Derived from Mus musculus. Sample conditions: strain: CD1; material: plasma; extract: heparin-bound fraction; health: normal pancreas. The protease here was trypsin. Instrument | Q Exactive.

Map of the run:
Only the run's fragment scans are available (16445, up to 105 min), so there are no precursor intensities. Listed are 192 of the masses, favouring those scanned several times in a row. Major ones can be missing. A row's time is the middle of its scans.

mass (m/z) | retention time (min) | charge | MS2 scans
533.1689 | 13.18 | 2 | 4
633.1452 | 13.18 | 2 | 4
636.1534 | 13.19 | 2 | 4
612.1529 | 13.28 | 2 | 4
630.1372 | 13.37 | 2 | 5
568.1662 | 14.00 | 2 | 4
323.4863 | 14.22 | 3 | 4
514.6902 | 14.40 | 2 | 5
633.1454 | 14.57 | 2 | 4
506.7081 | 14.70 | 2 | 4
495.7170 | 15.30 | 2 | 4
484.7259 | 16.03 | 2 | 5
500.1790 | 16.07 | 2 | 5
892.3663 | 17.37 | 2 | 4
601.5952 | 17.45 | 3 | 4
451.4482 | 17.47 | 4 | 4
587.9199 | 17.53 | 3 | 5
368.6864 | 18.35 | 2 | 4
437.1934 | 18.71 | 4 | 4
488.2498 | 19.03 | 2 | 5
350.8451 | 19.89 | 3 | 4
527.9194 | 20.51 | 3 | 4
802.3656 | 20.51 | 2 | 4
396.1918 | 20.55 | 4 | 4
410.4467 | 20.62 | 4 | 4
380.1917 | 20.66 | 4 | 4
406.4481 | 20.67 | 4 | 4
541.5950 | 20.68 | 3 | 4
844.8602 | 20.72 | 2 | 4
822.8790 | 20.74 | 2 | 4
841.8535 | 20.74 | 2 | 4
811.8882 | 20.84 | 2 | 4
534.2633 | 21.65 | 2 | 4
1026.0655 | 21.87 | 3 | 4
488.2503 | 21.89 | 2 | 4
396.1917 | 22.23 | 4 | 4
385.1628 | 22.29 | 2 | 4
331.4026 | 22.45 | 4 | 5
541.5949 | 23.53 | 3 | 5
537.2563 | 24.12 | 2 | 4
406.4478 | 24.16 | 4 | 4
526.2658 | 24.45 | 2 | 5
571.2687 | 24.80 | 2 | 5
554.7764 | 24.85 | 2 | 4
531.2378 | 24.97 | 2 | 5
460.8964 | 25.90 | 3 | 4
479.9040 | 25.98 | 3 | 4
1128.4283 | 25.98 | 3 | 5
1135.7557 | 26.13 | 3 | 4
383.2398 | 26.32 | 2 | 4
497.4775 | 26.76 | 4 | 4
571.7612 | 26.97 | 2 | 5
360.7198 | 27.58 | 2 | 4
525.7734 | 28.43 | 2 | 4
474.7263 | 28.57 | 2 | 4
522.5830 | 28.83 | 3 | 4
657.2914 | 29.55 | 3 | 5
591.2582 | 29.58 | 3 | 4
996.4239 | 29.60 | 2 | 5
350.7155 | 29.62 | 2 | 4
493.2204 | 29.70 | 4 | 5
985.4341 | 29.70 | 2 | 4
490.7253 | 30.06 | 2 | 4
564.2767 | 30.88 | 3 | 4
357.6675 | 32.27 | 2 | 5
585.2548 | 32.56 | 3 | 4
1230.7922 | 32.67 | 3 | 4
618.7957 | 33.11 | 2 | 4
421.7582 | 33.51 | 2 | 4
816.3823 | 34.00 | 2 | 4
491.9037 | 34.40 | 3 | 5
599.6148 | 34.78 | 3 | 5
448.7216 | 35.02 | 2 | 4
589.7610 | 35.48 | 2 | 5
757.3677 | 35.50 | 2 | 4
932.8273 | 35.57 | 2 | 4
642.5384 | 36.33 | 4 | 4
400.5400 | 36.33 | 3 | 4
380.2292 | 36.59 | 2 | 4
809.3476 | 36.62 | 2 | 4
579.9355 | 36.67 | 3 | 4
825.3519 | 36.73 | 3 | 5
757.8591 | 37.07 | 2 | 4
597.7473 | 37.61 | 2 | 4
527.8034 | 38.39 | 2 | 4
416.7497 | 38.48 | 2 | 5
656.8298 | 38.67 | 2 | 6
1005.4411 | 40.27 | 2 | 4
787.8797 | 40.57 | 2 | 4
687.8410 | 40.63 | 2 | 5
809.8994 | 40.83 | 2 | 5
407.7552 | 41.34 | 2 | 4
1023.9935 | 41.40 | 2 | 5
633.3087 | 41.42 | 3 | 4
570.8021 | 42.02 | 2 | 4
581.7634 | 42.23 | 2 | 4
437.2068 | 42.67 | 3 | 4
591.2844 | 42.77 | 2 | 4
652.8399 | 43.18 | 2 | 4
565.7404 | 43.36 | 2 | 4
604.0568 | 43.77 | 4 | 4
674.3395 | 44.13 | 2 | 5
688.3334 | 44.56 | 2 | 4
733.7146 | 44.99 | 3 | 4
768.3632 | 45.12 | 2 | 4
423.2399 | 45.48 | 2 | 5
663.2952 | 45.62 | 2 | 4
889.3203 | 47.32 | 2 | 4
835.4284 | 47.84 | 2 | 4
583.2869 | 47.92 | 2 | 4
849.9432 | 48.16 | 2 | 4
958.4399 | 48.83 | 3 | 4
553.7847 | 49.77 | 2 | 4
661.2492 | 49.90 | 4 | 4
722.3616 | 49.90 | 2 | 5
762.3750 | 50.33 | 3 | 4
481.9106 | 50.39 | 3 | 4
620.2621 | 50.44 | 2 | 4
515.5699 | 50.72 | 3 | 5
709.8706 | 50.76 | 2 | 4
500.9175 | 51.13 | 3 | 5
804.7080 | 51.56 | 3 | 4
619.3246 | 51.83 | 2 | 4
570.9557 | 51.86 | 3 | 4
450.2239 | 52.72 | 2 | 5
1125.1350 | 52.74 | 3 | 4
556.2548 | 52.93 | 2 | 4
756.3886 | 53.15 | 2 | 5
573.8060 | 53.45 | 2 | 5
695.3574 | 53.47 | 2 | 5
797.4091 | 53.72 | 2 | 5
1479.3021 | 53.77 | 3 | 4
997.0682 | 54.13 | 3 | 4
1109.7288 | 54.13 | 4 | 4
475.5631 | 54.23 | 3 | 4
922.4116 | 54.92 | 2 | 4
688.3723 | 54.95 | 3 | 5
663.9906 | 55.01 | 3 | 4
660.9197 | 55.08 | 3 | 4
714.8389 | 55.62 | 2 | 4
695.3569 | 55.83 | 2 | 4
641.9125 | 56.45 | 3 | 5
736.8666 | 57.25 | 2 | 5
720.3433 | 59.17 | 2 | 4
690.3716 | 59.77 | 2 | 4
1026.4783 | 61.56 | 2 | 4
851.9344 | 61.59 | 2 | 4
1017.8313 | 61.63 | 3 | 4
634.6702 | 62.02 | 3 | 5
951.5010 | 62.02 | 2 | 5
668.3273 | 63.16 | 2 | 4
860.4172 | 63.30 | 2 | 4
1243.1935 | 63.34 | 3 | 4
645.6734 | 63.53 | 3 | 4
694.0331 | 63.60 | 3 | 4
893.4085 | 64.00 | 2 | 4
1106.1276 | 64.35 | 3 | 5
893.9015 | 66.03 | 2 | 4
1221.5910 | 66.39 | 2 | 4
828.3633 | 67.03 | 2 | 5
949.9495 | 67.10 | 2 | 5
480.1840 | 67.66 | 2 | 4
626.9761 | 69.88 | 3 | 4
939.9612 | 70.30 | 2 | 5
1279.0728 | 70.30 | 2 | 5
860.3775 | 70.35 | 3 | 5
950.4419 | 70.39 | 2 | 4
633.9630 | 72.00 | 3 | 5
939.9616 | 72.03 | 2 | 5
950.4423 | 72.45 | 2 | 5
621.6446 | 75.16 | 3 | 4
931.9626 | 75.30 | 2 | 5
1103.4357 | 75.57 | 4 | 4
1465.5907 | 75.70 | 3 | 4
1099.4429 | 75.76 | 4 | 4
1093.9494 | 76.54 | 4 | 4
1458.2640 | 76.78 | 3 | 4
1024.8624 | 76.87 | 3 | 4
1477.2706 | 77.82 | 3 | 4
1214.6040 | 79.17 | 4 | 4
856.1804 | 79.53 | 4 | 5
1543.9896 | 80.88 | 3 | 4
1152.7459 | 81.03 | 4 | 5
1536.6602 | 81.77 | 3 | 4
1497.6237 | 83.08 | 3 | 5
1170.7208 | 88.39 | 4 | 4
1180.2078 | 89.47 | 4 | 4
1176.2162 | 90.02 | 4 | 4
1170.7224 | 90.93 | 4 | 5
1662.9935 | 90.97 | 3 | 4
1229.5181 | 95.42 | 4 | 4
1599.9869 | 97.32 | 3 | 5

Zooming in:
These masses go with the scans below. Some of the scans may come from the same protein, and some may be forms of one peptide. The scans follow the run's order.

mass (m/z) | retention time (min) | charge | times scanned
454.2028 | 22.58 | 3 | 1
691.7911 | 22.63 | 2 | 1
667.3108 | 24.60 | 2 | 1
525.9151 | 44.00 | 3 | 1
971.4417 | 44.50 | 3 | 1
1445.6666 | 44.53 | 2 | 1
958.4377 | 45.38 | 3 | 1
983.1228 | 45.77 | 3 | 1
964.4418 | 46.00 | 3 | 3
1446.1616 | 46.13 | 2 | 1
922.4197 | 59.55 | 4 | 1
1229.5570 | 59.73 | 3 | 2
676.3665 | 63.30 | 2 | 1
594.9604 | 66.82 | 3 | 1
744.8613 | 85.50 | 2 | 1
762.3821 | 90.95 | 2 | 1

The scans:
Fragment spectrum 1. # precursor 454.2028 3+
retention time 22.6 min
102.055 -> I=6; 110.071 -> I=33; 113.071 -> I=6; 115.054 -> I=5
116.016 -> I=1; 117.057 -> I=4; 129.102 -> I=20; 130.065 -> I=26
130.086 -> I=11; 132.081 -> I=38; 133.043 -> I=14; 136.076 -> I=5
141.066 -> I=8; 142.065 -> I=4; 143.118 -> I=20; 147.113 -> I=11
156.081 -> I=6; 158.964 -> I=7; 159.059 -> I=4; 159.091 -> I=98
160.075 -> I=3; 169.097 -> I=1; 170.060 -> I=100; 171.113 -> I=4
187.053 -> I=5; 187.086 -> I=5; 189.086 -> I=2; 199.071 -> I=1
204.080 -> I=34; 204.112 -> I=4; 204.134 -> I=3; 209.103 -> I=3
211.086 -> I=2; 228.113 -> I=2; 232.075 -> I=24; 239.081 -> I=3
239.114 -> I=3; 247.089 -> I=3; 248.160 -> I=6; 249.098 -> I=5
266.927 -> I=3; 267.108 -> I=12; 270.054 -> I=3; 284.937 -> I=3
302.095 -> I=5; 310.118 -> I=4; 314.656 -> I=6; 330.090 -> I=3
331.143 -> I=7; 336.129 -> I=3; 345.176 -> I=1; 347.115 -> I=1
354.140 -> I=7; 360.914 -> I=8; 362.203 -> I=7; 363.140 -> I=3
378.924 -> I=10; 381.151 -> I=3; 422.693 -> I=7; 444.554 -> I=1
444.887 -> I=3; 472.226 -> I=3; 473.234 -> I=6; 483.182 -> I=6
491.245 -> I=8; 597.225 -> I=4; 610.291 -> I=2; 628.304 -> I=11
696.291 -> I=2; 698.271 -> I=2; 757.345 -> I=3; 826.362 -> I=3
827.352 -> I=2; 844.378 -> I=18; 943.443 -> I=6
Assignment: WC(cam)AVSEHENTK
Reliability: near certain
Source protein: Serotransferrin (Tf, Q921I1)
Interpreted peaks: 159.091 (imm W), 110.071 (imm H), 129.102 (y1-H2O), 844.378 (y7), 133.043 (imm C(cam)), 628.304 (y5), 130.086 (y1-NH3), 147.113 (y1), 491.245 (y4), 362.203 (y3), 354.140 (internal SEH), 422.693 (y7++), 331.143 (internal C(cam)AV), 314.656 (y5++), 483.182 (internal SEHE), 248.160 (y2), 943.443 (y8), 473.234 (y4-H2O), 102.055 (imm E), 757.345 (y6), 381.151 (internal HEN), 472.226 (y8++), 826.362 (y7-H2O), 336.129 (internal SEH-H2O), 363.140 (internal HEN-H2O), 827.352 (y7-NH3), 610.291 (y5-H2O), 345.176 (y3-NH3), 347.115 (b2)

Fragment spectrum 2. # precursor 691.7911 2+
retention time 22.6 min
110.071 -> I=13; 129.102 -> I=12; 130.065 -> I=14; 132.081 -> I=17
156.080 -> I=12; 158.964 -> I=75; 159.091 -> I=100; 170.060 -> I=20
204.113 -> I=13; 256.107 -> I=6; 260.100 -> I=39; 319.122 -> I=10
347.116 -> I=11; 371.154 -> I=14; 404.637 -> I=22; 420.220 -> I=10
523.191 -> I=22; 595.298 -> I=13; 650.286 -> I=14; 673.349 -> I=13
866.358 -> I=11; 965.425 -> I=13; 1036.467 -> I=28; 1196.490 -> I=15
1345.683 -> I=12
Compared with scan 1, this peptide measures about 21.98 Da heavier. Shared peaks include that scan's b2. Shifted by that mass: that scan's y5 to 650.286, y7 to 866.358, y8 to 965.425.
Assignment: WC(cam)AVSEHENTK with a sodium ion in place of a proton (+21.982 Da) (unlocalised)
Reliability: very likely
Source protein: Serotransferrin (Tf, Q921I1)
Interpreted peaks: 159.091 (imm W), 1036.467 (y9), 1196.490 (y10), 650.286 (y5), 110.071 (imm H), 965.425 (y8), 129.102 (y1-H2O), 866.358 (y7), 347.116 (b2), 319.122 (a2)

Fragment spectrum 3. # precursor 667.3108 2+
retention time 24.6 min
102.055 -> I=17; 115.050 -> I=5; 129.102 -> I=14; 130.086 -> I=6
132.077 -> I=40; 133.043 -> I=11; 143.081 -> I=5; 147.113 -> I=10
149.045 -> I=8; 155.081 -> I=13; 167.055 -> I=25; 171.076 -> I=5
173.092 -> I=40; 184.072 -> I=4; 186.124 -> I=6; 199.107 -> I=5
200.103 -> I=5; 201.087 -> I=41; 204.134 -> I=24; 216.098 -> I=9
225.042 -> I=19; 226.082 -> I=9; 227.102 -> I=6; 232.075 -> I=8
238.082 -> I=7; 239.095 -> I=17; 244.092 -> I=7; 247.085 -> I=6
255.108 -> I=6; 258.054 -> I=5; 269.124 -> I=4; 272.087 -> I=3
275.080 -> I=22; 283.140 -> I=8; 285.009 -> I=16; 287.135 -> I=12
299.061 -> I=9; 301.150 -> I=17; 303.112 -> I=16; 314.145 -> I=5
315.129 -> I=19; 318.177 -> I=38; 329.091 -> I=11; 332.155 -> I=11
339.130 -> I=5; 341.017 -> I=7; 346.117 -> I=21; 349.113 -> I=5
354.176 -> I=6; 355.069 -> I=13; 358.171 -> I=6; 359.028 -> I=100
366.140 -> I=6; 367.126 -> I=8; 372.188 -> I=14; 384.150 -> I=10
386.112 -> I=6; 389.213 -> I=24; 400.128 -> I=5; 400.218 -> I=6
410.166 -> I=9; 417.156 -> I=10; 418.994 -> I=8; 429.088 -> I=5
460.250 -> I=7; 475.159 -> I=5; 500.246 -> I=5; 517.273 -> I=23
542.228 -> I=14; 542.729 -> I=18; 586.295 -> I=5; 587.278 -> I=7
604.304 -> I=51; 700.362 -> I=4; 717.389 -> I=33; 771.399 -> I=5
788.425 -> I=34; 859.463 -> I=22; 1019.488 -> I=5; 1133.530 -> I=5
Assignment: AENC(cam)AALSGAANGK
Reliability: near certain
Source protein: Tetranectin (Clec3b, P43025)
Interpreted peaks: 604.304 (y7), 201.087 (b2), 173.092 (a2), 318.177 (y3), 788.425 (y9), 717.389 (y8), 204.134 (y2), 389.213 (y4), 517.273 (y6), 275.080 (internal NC(cam)), 859.463 (y10), 346.117 (internal NC(cam)A), 315.129 (b3), 102.055 (imm E), 301.150 (y3-NH3), 303.112 (internal C(cam)AA), 372.188 (y4-NH3), 129.102 (y1-H2O), 287.135 (a3), 133.043 (imm C(cam)), 147.113 (y1), 417.156 (internal NC(cam)AA), 226.082 (internal EN-H2O), 216.098 (internal SGA), 232.075 (internal C(cam)A), 460.250 (y5), 587.278 (y7-NH3), 244.092 (internal EN), 247.085 (internal NC(cam)-CO), 130.086 (y1-NH3), 186.124 (y2-H2O), 500.246 (y6-NH3), 475.159 (b4), 1133.530 (y12), 771.399 (y9-NH3), 314.145 (internal GAAN), 200.103 (internal GAA), 143.081 (internal AA), 1019.488 (y11), 586.295 (y7-H2O), 700.362 (y8-NH3)

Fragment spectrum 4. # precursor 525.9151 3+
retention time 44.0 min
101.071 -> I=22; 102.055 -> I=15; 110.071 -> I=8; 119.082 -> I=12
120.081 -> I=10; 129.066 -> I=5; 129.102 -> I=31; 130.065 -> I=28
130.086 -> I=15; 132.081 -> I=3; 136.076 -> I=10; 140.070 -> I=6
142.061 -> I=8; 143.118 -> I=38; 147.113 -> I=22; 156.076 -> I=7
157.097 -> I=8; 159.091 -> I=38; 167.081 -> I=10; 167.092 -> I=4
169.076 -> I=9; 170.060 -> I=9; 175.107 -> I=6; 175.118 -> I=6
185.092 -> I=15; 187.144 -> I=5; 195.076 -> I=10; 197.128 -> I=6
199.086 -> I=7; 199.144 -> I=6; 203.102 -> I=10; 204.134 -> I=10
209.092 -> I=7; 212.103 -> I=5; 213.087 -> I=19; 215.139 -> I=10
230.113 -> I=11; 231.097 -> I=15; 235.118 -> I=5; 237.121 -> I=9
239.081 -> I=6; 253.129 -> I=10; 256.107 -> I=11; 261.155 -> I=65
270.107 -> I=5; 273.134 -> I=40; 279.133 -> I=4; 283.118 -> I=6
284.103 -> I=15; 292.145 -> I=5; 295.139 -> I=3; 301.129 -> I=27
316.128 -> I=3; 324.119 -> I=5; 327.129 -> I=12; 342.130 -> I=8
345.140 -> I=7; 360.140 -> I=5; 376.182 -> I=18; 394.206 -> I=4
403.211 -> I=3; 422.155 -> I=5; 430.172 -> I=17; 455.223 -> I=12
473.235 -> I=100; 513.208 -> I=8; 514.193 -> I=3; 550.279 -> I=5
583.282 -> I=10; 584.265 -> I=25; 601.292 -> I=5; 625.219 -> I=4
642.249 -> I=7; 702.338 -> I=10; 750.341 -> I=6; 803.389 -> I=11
Assignment: NWETEITTQPDGGK
Reliability: near certain
Source protein: Tetranectin (Clec3b, P43025)
Interpreted peaks: 473.235 (y5), 261.155 (y3), 273.134 (a2), 159.091 (imm W), 129.102 (y1-H2O), 301.129 (b2), 584.265 (y6-NH3), 147.113 (y1), 101.071 (imm Q), 213.087 (internal PD), 376.182 (y4), 430.172 (b3), 130.086 (y1-NH3), 284.103 (b2-NH3), 185.092 (internal PD-CO), 102.055 (imm E), 231.097 (internal ET), 327.129 (internal PDGG), 455.223 (y5-H2O), 230.113 (internal TQ), 803.389 (y8), 204.134 (y2), 583.282 (y6-H2O), 702.338 (y7), 203.102 (internal TT), 215.139 (internal IT), 237.121 (y5++), 342.130 (internal ETE-H2O), 513.208 (b4-H2O), 642.249 (b5-H2O), 175.107 (internal TT-CO), 283.118 (b2-H2O), 197.128 (internal IT-H2O), 601.292 (y6), 360.140 (internal ETE), 187.144 (internal IT-CO), 292.145 (y6-H2O++), 270.107 (internal PDG), 212.103 (internal TQ-H2O), 514.193 (b4-NH3), 316.128 (internal WE)

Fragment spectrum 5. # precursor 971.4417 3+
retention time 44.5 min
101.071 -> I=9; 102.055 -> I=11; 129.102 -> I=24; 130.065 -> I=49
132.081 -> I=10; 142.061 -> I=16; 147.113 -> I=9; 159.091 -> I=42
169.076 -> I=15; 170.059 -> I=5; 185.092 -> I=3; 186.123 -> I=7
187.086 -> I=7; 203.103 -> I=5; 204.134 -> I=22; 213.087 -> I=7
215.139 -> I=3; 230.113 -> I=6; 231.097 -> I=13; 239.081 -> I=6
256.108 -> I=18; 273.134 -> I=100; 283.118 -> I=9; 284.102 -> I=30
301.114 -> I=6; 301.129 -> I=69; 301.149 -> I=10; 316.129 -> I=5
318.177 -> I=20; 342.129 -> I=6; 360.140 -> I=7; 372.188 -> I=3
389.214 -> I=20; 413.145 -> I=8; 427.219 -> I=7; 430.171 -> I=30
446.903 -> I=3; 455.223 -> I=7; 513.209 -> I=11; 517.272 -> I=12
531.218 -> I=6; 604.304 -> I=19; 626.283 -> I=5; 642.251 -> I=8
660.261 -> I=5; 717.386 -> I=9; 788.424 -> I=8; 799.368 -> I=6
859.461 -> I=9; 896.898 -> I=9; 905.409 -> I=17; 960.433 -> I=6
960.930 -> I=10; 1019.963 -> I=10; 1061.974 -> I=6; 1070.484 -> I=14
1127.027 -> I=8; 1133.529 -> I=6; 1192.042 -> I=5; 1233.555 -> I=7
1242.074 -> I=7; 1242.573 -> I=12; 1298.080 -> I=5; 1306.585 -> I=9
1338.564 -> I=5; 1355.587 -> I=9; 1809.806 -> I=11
Relative to scan 4, the neutral mass is about 1336.58 Da heavier. Shared peaks include scan 4's b2, b3, y1 and y2. Shifted by that mass, divided by the ion's charge: scan 4's y5 to 1809.806 (y19 here), y5++ to 905.409 (y19++ here).
Assignment: NWETEITTQPDGGKAENC(cam)AALSGAANGK plus a sodium ion in place of a proton (+21.982 Da), site not determined
Reliability: very likely
Source protein: Tetranectin (Clec3b, P43025)
Interpreted peaks: 273.134 (a2), 301.129 (b2), 159.091 (imm W), 284.102 (b2-NH3), 430.171 (b3), 129.102 (y1-H2O), 204.134 (y2), 318.177 (y3), 389.214 (y4), 604.304 (y7), 905.409 (y19++), 1070.484 (y22++), 231.097 (internal ET), 1242.573 (y25++ iso1), 517.272 (y6), 102.055 (imm E), 513.209 (b4-H2O), 1809.806 (y19), 960.930 (y20-NH3++), 1019.963 (y21++), 301.149 (y3-NH3), 1355.587 (y14), 147.113 (y1), 101.071 (imm Q), 859.461 (y10), 717.386 (y8), 896.898 (y19-NH3++), 283.118 (b2-H2O), 1306.585 (y26++), 642.251 (b5-H2O), 788.424 (y9), 1127.027 (y23++), 413.145 (b3-NH3), 213.087 (internal PD), 1233.555 (y25-NH3++), 360.140 (internal ETE), 455.223 (internal PDGGK), 186.123 (y2-H2O), 1242.074 (y25++), 342.129 (internal ETE-H2O), 1061.974 (y22-NH3++), 1133.529 (y12), 799.368 (y17++), 230.113 (internal TQ), 531.218 (b4), 960.433 (y20-H2O++), 203.103 (internal TT), 1298.080 (b25++), 316.129 (internal WE), 1338.564 (y14-NH3), 660.261 (b5), 185.092 (internal PD-CO), 372.188 (y4-NH3), 215.139 (internal IT)

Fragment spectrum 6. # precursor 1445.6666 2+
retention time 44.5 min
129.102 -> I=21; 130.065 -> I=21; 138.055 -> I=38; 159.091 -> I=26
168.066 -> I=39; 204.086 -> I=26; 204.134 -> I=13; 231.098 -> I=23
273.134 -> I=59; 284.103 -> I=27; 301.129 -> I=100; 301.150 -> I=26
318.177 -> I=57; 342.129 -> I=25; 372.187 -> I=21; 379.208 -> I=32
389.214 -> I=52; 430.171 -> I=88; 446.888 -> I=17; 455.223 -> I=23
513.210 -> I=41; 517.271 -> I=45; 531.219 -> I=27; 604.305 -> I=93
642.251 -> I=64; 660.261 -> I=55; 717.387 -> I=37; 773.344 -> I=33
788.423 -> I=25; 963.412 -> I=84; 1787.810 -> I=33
Against scan 5, the neutral mass is about 21.98 Da lighter. Shared peaks include scan 5's b5, y2, y3, y4, y6, y7, y8 and y9.
Assignment: NWETEITTQPDGGKAENC(cam)AALSGAANGK
Reliability: very likely
Source protein: Tetranectin (Clec3b, P43025)
Interpreted peaks: 301.129 (b2), 604.305 (y7), 430.171 (b3), 642.251 (b5-H2O), 273.134 (a2), 318.177 (y3), 660.261 (b5), 389.214 (y4), 517.271 (y6), 513.210 (b4-H2O), 717.387 (y8), 773.344 (b6), 284.103 (b2-NH3), 531.219 (b4), 301.150 (y3-NH3), 159.091 (imm W), 788.423 (y9), 455.223 (internal PDGGK), 231.098 (internal ET), 129.102 (y1-H2O), 372.187 (y4-NH3), 204.134 (y2)

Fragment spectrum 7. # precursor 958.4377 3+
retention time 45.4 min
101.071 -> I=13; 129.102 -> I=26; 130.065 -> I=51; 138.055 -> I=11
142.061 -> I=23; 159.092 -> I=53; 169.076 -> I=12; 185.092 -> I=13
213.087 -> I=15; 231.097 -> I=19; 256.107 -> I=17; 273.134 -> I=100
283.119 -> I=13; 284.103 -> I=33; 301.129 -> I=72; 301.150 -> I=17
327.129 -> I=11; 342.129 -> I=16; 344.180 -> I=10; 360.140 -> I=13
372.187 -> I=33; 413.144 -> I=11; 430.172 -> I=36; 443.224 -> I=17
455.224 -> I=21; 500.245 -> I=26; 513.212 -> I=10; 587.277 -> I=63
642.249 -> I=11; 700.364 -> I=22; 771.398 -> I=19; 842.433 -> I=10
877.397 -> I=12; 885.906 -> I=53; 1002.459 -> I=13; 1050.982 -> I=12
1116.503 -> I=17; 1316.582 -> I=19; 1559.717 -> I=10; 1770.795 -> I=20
Relative to scan 6, the neutral mass is about 17.03 Da lighter. The peaks in common include that scan's b2 and b3. Shifted by that mass: that scan's y3 to 301.150, y4 to 372.187, y6 to 500.245, y7 to 587.277, y8 to 700.364.
Assignment: NWETEITTQPDGGKAENC(cam)AALSGAAN(-nh3)GK
Reliability: likely
Source protein: Tetranectin (Clec3b, P43025), if the peptide is right
Interpreted peaks: 273.134 (a2), 301.129 (b2), 587.277 (y7), 885.906 (y19++), 159.092 (imm W), 430.172 (b3), 372.187 (y4), 284.103 (b2-NH3), 500.245 (y6), 129.102 (y1-H2O), 700.364 (y8), 455.224 (internal PDGGK), 1770.795 (y19), 771.398 (y9), 231.097 (internal ET), 1316.582 (y14), 1116.503 (y12), 443.224 (y5), 301.150 (y3), 342.129 (internal ETE-H2O), 213.087 (internal PD), 185.092 (internal PD-CO), 283.119 (b2-H2O), 1002.459 (y11), 360.140 (internal ETE), 101.071 (imm Q), 1050.982 (y22++), 877.397 (y19-NH3++), 327.129 (internal PDGG), 642.249 (b5-H2O), 413.144 (b3-NH3), 513.212 (b4-H2O), 842.433 (y10), 344.180 (internal TEI)

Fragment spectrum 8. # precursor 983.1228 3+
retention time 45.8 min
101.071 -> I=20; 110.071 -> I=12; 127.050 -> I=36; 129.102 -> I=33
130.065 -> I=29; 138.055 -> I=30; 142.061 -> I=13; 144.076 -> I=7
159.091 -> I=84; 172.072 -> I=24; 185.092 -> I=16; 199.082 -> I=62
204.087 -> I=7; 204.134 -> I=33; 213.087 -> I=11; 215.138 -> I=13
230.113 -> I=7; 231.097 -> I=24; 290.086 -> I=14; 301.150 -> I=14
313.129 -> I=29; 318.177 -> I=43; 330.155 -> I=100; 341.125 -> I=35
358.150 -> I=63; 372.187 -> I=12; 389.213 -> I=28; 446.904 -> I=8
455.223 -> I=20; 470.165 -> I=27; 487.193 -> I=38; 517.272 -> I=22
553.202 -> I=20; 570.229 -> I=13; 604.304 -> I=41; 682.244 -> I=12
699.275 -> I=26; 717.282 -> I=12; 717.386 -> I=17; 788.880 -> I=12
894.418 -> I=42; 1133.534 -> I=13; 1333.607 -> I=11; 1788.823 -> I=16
Assignment: (cam)-NWETEITTQPDGGKAENC(cam)AALSGAANGK
Reliability: long shot
Source protein: Tetranectin (Clec3b, P43025), if the peptide is right
Interpreted peaks: 330.155 (a2), 159.091 (imm W), 358.150 (b2), 318.177 (y3), 894.418 (y19++), 604.304 (y7), 487.193 (b3), 341.125 (b2-NH3), 204.134 (y2), 129.102 (y1-H2O), 389.213 (y4), 470.165 (b3-NH3), 699.275 (b5-H2O), 172.072 (b1), 231.097 (internal ET), 517.272 (y6), 455.223 (internal PDGGK), 101.071 (imm Q), 717.386 (y8), 185.092 (internal PD-CO), 301.150 (y3-NH3), 215.138 (internal IT), 1133.534 (y12), 570.229 (b4-H2O), 717.282 (b5), 372.187 (y4-NH3), 213.087 (internal PD), 1333.607 (y14), 230.113 (internal TQ), 144.076 (a1)

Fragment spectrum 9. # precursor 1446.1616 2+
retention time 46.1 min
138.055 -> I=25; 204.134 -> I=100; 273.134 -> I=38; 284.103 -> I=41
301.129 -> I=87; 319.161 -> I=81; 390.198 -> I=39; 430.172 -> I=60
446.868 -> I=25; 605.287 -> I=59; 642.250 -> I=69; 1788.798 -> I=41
Relative to scan 6, the neutral mass is about 0.99 Da heavier. The peaks in common include scan 6's b2, b3 and y2. Shifted by that mass: scan 6's y3 to 319.161, y4 to 390.198, y7 to 605.287.
Assignment: NWETEITTQPDGGKAENC(cam)AALSGAAN(deam)GK
Reliability: very likely
Source protein: Tetranectin (Clec3b, P43025)
Interpreted peaks: 204.134 (y2), 301.129 (b2), 319.161 (y3), 642.250 (b5-H2O), 430.172 (b3), 605.287 (y7), 284.103 (b2-NH3), 390.198 (y4), 273.134 (a2)

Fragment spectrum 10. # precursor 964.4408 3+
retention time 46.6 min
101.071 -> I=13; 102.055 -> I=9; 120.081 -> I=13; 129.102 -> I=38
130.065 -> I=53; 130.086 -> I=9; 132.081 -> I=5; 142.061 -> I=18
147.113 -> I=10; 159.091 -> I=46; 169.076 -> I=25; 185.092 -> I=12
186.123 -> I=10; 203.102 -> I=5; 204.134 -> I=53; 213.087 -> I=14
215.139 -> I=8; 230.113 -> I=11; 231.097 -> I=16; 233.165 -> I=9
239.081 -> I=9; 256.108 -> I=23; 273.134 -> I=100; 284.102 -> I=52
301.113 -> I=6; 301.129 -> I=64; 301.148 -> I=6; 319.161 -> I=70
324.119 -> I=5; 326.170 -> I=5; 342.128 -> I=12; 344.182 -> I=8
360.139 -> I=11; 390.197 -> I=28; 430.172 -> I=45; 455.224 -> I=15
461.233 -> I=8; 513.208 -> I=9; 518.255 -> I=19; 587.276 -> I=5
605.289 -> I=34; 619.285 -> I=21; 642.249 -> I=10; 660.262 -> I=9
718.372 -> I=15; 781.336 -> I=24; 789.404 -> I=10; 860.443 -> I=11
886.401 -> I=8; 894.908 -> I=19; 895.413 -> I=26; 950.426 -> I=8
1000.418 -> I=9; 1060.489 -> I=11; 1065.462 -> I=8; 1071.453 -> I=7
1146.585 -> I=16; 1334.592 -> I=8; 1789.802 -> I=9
Same neutral mass as scan 9, in a different charge state and at about the same time. The peaks in common include that scan's b2, b3, y2, y3, y4 and y7.
Assignment: NWETEITTQPDGGKAENC(cam)AALSGAAN(deam)GK
Reliability: near certain
Source protein: Tetranectin (Clec3b, P43025)
Interpreted peaks: 273.134 (a2), 319.161 (y3), 301.129 (b2), 204.134 (y2), 284.102 (b2-NH3), 159.091 (imm W), 430.172 (b3), 129.102 (y1-H2O), 605.289 (y7), 390.197 (y4), 895.413 (y19++ iso1), 518.255 (y6), 894.908 (y19++), 231.097 (internal ET), 455.224 (internal PDGGK), 718.372 (y8), 213.087 (internal PD), 101.071 (imm Q), 342.128 (internal ETE-H2O), 185.092 (internal PD-CO), 360.139 (internal ETE), 230.113 (internal TQ), 860.443 (y10), 186.123 (y2-H2O), 789.404 (y9), 642.249 (b5-H2O), 147.113 (y1), 660.262 (b5), 513.208 (b4-H2O), 130.086 (y1-NH3), 102.055 (imm E), 950.426 (y20-NH3++), 1334.592 (y14), 461.233 (y5), 344.182 (internal TEI), 886.401 (y19-NH3++), 215.139 (internal IT), 301.148 (y3-H2O), 587.276 (y7-H2O), 203.102 (internal TT), 326.170 (internal TEI-H2O)

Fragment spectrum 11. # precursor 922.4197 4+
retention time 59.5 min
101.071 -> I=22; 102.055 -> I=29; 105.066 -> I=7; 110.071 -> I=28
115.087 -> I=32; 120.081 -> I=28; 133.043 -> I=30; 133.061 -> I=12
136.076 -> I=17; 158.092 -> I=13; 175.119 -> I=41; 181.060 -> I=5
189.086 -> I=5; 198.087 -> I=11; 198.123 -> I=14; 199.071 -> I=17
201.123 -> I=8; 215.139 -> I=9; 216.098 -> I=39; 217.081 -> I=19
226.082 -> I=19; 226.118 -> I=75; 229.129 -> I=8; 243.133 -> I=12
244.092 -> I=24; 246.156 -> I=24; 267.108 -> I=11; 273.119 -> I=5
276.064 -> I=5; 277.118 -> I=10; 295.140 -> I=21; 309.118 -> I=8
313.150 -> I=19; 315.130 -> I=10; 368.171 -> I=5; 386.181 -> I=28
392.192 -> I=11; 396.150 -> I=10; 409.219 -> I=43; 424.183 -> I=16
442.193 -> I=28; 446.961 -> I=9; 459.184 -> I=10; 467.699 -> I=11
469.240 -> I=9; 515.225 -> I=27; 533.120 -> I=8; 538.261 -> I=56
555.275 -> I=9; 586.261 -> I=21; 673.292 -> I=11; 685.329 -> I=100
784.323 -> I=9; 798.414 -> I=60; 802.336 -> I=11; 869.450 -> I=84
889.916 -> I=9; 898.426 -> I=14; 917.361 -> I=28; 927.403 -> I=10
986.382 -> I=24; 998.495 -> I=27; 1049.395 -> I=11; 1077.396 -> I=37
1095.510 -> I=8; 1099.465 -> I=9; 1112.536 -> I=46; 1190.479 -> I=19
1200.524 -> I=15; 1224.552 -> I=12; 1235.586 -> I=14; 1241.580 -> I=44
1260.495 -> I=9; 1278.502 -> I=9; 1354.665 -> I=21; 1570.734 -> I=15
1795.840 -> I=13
Assignment: TFHEASEDC(cam)ISQGGTLGTPQSELENEALFEYAR
Reliability: near certain
Source protein: Tetranectin (Clec3b, P43025)
Interpreted peaks: 685.329 (y5), 869.450 (y7), 226.118 (internal PQ), 798.414 (y6), 538.261 (y4), 1112.536 (y9), 1241.580 (y10), 409.219 (y3), 175.119 (y1), 216.098 (internal SQ), 1077.396 (b9), 133.043 (imm C(cam)), 102.055 (imm E), 120.081 (imm F), 442.193 (internal PQSE), 917.361 (b8), 386.181 (b3), 110.071 (imm H), 515.225 (b4), 998.495 (y8), 244.092 (internal EN), 246.156 (y2), 101.071 (imm Q), 1354.665 (y11), 295.140 (internal PQS-H2O), 586.261 (b5), 217.081 (internal SE), 313.150 (internal PQS), 226.082 (internal EN-H2O), 1190.479 (b10), 136.076 (imm Y), 199.071 (internal SE-H2O), 1570.734 (y13), 898.426 (y15++), 198.123 (internal PQ-CO), 1795.840 (y15), 158.092 (y1-NH3), 243.133 (internal EL), 1224.552 (y10-NH3), 392.192 (y3-NH3), 198.087 (internal SQ-H2O), 267.108 (internal HE), 802.336 (b7), 673.292 (b6), 1049.395 (a9), 315.130 (internal NEA), 459.184 (b8++), 277.118 (internal FE), 555.275 (internal PQSEL), 784.323 (b7-H2O), 889.916 (y15-NH3++), 215.139 (internal TL), 201.123 (internal IS), 1095.510 (y9-NH3), 229.129 (y2-NH3), 276.064 (internal DC(cam)), 368.171 (b3-H2O), 189.086 (internal SE-CO), 273.119 (internal SQG)

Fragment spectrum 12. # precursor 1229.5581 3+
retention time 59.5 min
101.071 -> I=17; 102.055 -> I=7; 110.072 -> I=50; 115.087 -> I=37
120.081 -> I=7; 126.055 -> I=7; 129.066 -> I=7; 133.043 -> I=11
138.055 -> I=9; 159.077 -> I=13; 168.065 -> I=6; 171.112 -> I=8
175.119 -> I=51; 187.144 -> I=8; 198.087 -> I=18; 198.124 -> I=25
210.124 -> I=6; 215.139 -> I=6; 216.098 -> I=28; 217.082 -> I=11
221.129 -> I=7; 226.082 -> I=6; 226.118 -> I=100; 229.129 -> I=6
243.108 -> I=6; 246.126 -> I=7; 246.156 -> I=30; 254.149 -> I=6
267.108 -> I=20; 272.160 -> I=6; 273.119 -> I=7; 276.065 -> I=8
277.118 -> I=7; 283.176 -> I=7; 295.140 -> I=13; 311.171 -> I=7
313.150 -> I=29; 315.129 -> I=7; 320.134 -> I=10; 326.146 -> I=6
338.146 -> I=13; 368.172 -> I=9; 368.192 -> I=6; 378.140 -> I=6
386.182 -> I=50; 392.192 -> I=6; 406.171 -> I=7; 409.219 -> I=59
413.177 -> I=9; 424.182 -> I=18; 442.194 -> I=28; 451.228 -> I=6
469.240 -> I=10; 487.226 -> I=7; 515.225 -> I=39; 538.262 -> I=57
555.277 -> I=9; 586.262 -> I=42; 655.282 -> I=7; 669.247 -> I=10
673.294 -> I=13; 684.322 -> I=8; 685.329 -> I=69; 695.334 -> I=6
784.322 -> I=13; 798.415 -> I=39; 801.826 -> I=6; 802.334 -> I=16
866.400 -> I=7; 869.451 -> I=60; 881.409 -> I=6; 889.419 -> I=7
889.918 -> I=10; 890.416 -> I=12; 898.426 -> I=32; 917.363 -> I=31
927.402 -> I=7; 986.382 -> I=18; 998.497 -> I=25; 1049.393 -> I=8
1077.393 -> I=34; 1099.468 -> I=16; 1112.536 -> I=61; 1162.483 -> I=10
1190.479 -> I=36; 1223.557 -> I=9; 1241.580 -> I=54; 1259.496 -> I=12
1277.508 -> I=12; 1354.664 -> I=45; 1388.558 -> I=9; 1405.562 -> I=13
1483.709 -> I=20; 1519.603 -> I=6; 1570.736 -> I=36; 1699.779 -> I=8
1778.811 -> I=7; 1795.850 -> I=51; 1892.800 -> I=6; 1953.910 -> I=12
The same neutral mass as scan 11, in a different charge state and at about the same time. Shared peaks include scan 11's y7, y8, y9, y10, y11, y13, y15 and y15++.
Assignment: TFHEASEDC(cam)ISQGGTLGTPQSELENEALFEYAR
Reliability: near certain
Source protein: Tetranectin (Clec3b, P43025)
Interpreted peaks: 226.118 (internal PQ), 685.329 (y5), 1112.536 (y9), 869.451 (y7), 409.219 (y3), 538.262 (y4), 1241.580 (y10), 1795.850 (y15), 175.119 (y1), 110.072 (imm H), 386.182 (b3), 1354.664 (y11), 586.262 (b5), 515.225 (b4), 798.415 (y6), 1190.479 (b10), 1570.736 (y13), 1077.393 (b9), 898.426 (y15++), 917.363 (b8), 246.156 (y2), 313.150 (internal PQS), 442.194 (internal PQSE), 216.098 (internal SQ), 198.124 (internal PQ-CO), 998.497 (y8), 1483.709 (y12), 267.108 (internal HE), 198.087 (internal SQ-H2O), 101.071 (imm Q), 802.334 (b7), 1405.562 (b12), 338.146 (internal HEA), 159.077 (internal AS), 673.294 (b6), 295.140 (internal PQS-H2O), 784.322 (b7-H2O), 1259.496 (b11-H2O), 890.416 (y15-NH3++ iso1), 1953.910 (y17), 1277.508 (b11), 133.043 (imm C(cam)), 217.082 (internal SE), 1162.483 (a10), 889.918 (y15-NH3++), 320.134 (internal HEA-H2O), 368.172 (b3-H2O), 555.277 (internal PQSEL), 276.065 (internal DC(cam)), 684.322 (internal PQSELE), 171.112 (internal LG), 187.144 (internal TL-CO), 1049.393 (a9), 273.119 (internal SQG), 655.282 (b6-H2O), 277.118 (internal FE), 1778.811 (y15-NH3), 889.419 (y15-H2O++), 221.129 (a2), 315.129 (internal NEA), 487.226 (a4), 120.081 (imm F), 102.055 (imm E), 272.160 (internal GTL), 229.129 (y2-NH3), 801.826 (b15-H2O++), 392.192 (y3-NH3), 1519.603 (b14), 215.139 (internal TL), 243.108 (internal QGG), 254.149 (internal GTL-H2O)

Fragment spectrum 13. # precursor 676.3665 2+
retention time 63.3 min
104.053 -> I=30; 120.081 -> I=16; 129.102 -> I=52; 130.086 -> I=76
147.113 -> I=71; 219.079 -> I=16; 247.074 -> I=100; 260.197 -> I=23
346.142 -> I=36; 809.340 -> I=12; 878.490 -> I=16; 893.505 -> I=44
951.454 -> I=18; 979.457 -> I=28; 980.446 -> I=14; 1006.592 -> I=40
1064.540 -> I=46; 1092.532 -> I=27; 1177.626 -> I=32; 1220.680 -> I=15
Assignment: MDVLAQEVALLK plus a sodium ion in place of a proton (+21.982 Da), site not determined
Reliability: very likely
Source protein: Tetranectin (Clec3b, P43025)
Interpreted peaks: 247.074 (b2), 130.086 (y1-NH3), 147.113 (y1), 129.102 (y1-H2O), 1064.540 (a10), 893.505 (y8), 1006.592 (y9), 346.142 (b3), 104.053 (imm M), 979.457 (b9), 1092.532 (b10), 260.197 (y2), 951.454 (a9), 219.079 (a2), 1220.680 (y11), 809.340 (b7)

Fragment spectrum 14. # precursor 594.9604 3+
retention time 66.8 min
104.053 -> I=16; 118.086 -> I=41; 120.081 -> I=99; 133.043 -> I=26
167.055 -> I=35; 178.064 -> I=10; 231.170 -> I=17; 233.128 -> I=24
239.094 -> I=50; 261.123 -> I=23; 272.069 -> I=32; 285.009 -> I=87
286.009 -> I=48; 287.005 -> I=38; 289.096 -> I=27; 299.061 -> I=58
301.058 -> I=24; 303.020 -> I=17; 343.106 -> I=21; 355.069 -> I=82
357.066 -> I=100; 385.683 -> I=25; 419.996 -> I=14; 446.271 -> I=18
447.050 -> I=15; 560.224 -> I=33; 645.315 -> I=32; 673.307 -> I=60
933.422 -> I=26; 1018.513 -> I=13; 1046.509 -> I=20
Assignment: C(cam)RDQLPYIC(cam)QFAIV
Reliability: near certain
Source protein: Tetranectin (Clec3b, P43025)
Interpreted peaks: 120.081 (imm F), 673.307 (b5), 118.086 (y1), 560.224 (b4), 645.315 (a5), 133.043 (a1), 933.422 (b7), 385.683 (b6++), 1046.509 (b8), 231.170 (y2), 1018.513 (a8)

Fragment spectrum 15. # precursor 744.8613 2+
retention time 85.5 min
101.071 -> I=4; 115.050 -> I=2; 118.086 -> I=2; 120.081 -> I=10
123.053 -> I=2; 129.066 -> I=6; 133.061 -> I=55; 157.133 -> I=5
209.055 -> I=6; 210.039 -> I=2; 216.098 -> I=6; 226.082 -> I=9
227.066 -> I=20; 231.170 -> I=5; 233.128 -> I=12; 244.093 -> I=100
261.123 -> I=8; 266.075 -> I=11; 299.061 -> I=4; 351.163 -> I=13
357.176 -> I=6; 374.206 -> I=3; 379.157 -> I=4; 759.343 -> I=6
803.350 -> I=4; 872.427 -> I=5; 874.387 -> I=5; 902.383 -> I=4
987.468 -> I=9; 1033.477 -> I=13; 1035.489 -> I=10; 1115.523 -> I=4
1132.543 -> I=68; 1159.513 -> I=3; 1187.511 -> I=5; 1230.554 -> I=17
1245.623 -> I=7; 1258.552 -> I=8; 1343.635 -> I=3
Assignment: unidentified

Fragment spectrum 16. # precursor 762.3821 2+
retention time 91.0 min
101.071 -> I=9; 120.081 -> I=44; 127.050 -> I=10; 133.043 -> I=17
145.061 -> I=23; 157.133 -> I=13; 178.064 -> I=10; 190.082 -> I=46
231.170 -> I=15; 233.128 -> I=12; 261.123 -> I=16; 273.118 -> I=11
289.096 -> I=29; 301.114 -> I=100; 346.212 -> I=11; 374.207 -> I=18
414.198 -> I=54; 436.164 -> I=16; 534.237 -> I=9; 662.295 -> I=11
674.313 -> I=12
Assignment: (cam)-DQLPYIC(cam)QFAIV
Reliability: toss-up
Source protein: Tetranectin (Clec3b, P43025), if the peptide is right
Interpreted peaks: 301.114 (b2), 414.198 (b3), 120.081 (imm F), 289.096 (internal C(cam)Q), 145.061 (a1), 374.207 (internal LPY), 133.043 (imm C(cam)), 261.123 (internal PY), 436.164 (internal C(cam)QF), 231.170 (y2), 233.128 (internal PY-CO), 674.313 (b5), 662.295 (internal PYIC(cam)Q), 273.118 (a2), 534.237 (internal PYIC(cam)), 101.071 (imm Q)

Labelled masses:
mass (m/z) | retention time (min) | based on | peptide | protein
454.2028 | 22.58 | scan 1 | WC(cam)AVSEHENTK | Tf
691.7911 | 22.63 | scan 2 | WC(cam)AVSEHENTK + a sodium ion in place of a proton (+21.982 Da) (site open) | Tf
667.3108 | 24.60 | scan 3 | AENC(cam)AALSGAANGK | Clec3b
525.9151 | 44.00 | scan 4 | NWETEITTQPDGGK | Clec3b
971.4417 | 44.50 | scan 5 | NWETEITTQPDGGKAENC(cam)AALSGAANGK + a sodium ion in place of a proton (+21.982 Da) (site open) | Clec3b
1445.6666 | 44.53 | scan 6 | NWETEITTQPDGGKAENC(cam)AALSGAANGK | Clec3b
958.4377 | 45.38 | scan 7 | NWETEITTQPDGGKAENC(cam)AALSGAAN(-nh3)GK (uncertain) | Clec3b, if the peptide is right
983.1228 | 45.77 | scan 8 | (cam)-NWETEITTQPDGGKAENC(cam)AALSGAANGK (only a guess) | Clec3b, if the peptide is right
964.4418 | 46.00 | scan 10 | NWETEITTQPDGGKAENC(cam)AALSGAAN(deam)GK | Clec3b
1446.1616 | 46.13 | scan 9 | NWETEITTQPDGGKAENC(cam)AALSGAAN(deam)GK | Clec3b
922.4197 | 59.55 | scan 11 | TFHEASEDC(cam)ISQGGTLGTPQSELENEALFEYAR | Clec3b
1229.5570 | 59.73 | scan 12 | TFHEASEDC(cam)ISQGGTLGTPQSELENEALFEYAR | Clec3b
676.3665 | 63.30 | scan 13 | MDVLAQEVALLK with a sodium ion in place of a proton (+21.982 Da); the site is not settled | Clec3b
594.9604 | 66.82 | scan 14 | C(cam)RDQLPYIC(cam)QFAIV | Clec3b
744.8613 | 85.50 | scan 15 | unknown | -
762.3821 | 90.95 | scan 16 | (cam)-DQLPYIC(cam)QFAIV (only a guess) | Clec3b, if the peptide is right

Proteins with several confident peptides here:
- Scans 3, 4, 5, 6, 9, 10, 11, 12, 13 and 14: 6 peptides of Tetranectin (Clec3b, P43025). These scans cover residues 51-62, 90-122, 156-183 and 189-202 of its 202 residues. Scans 7, 8 and 16 may belong here too.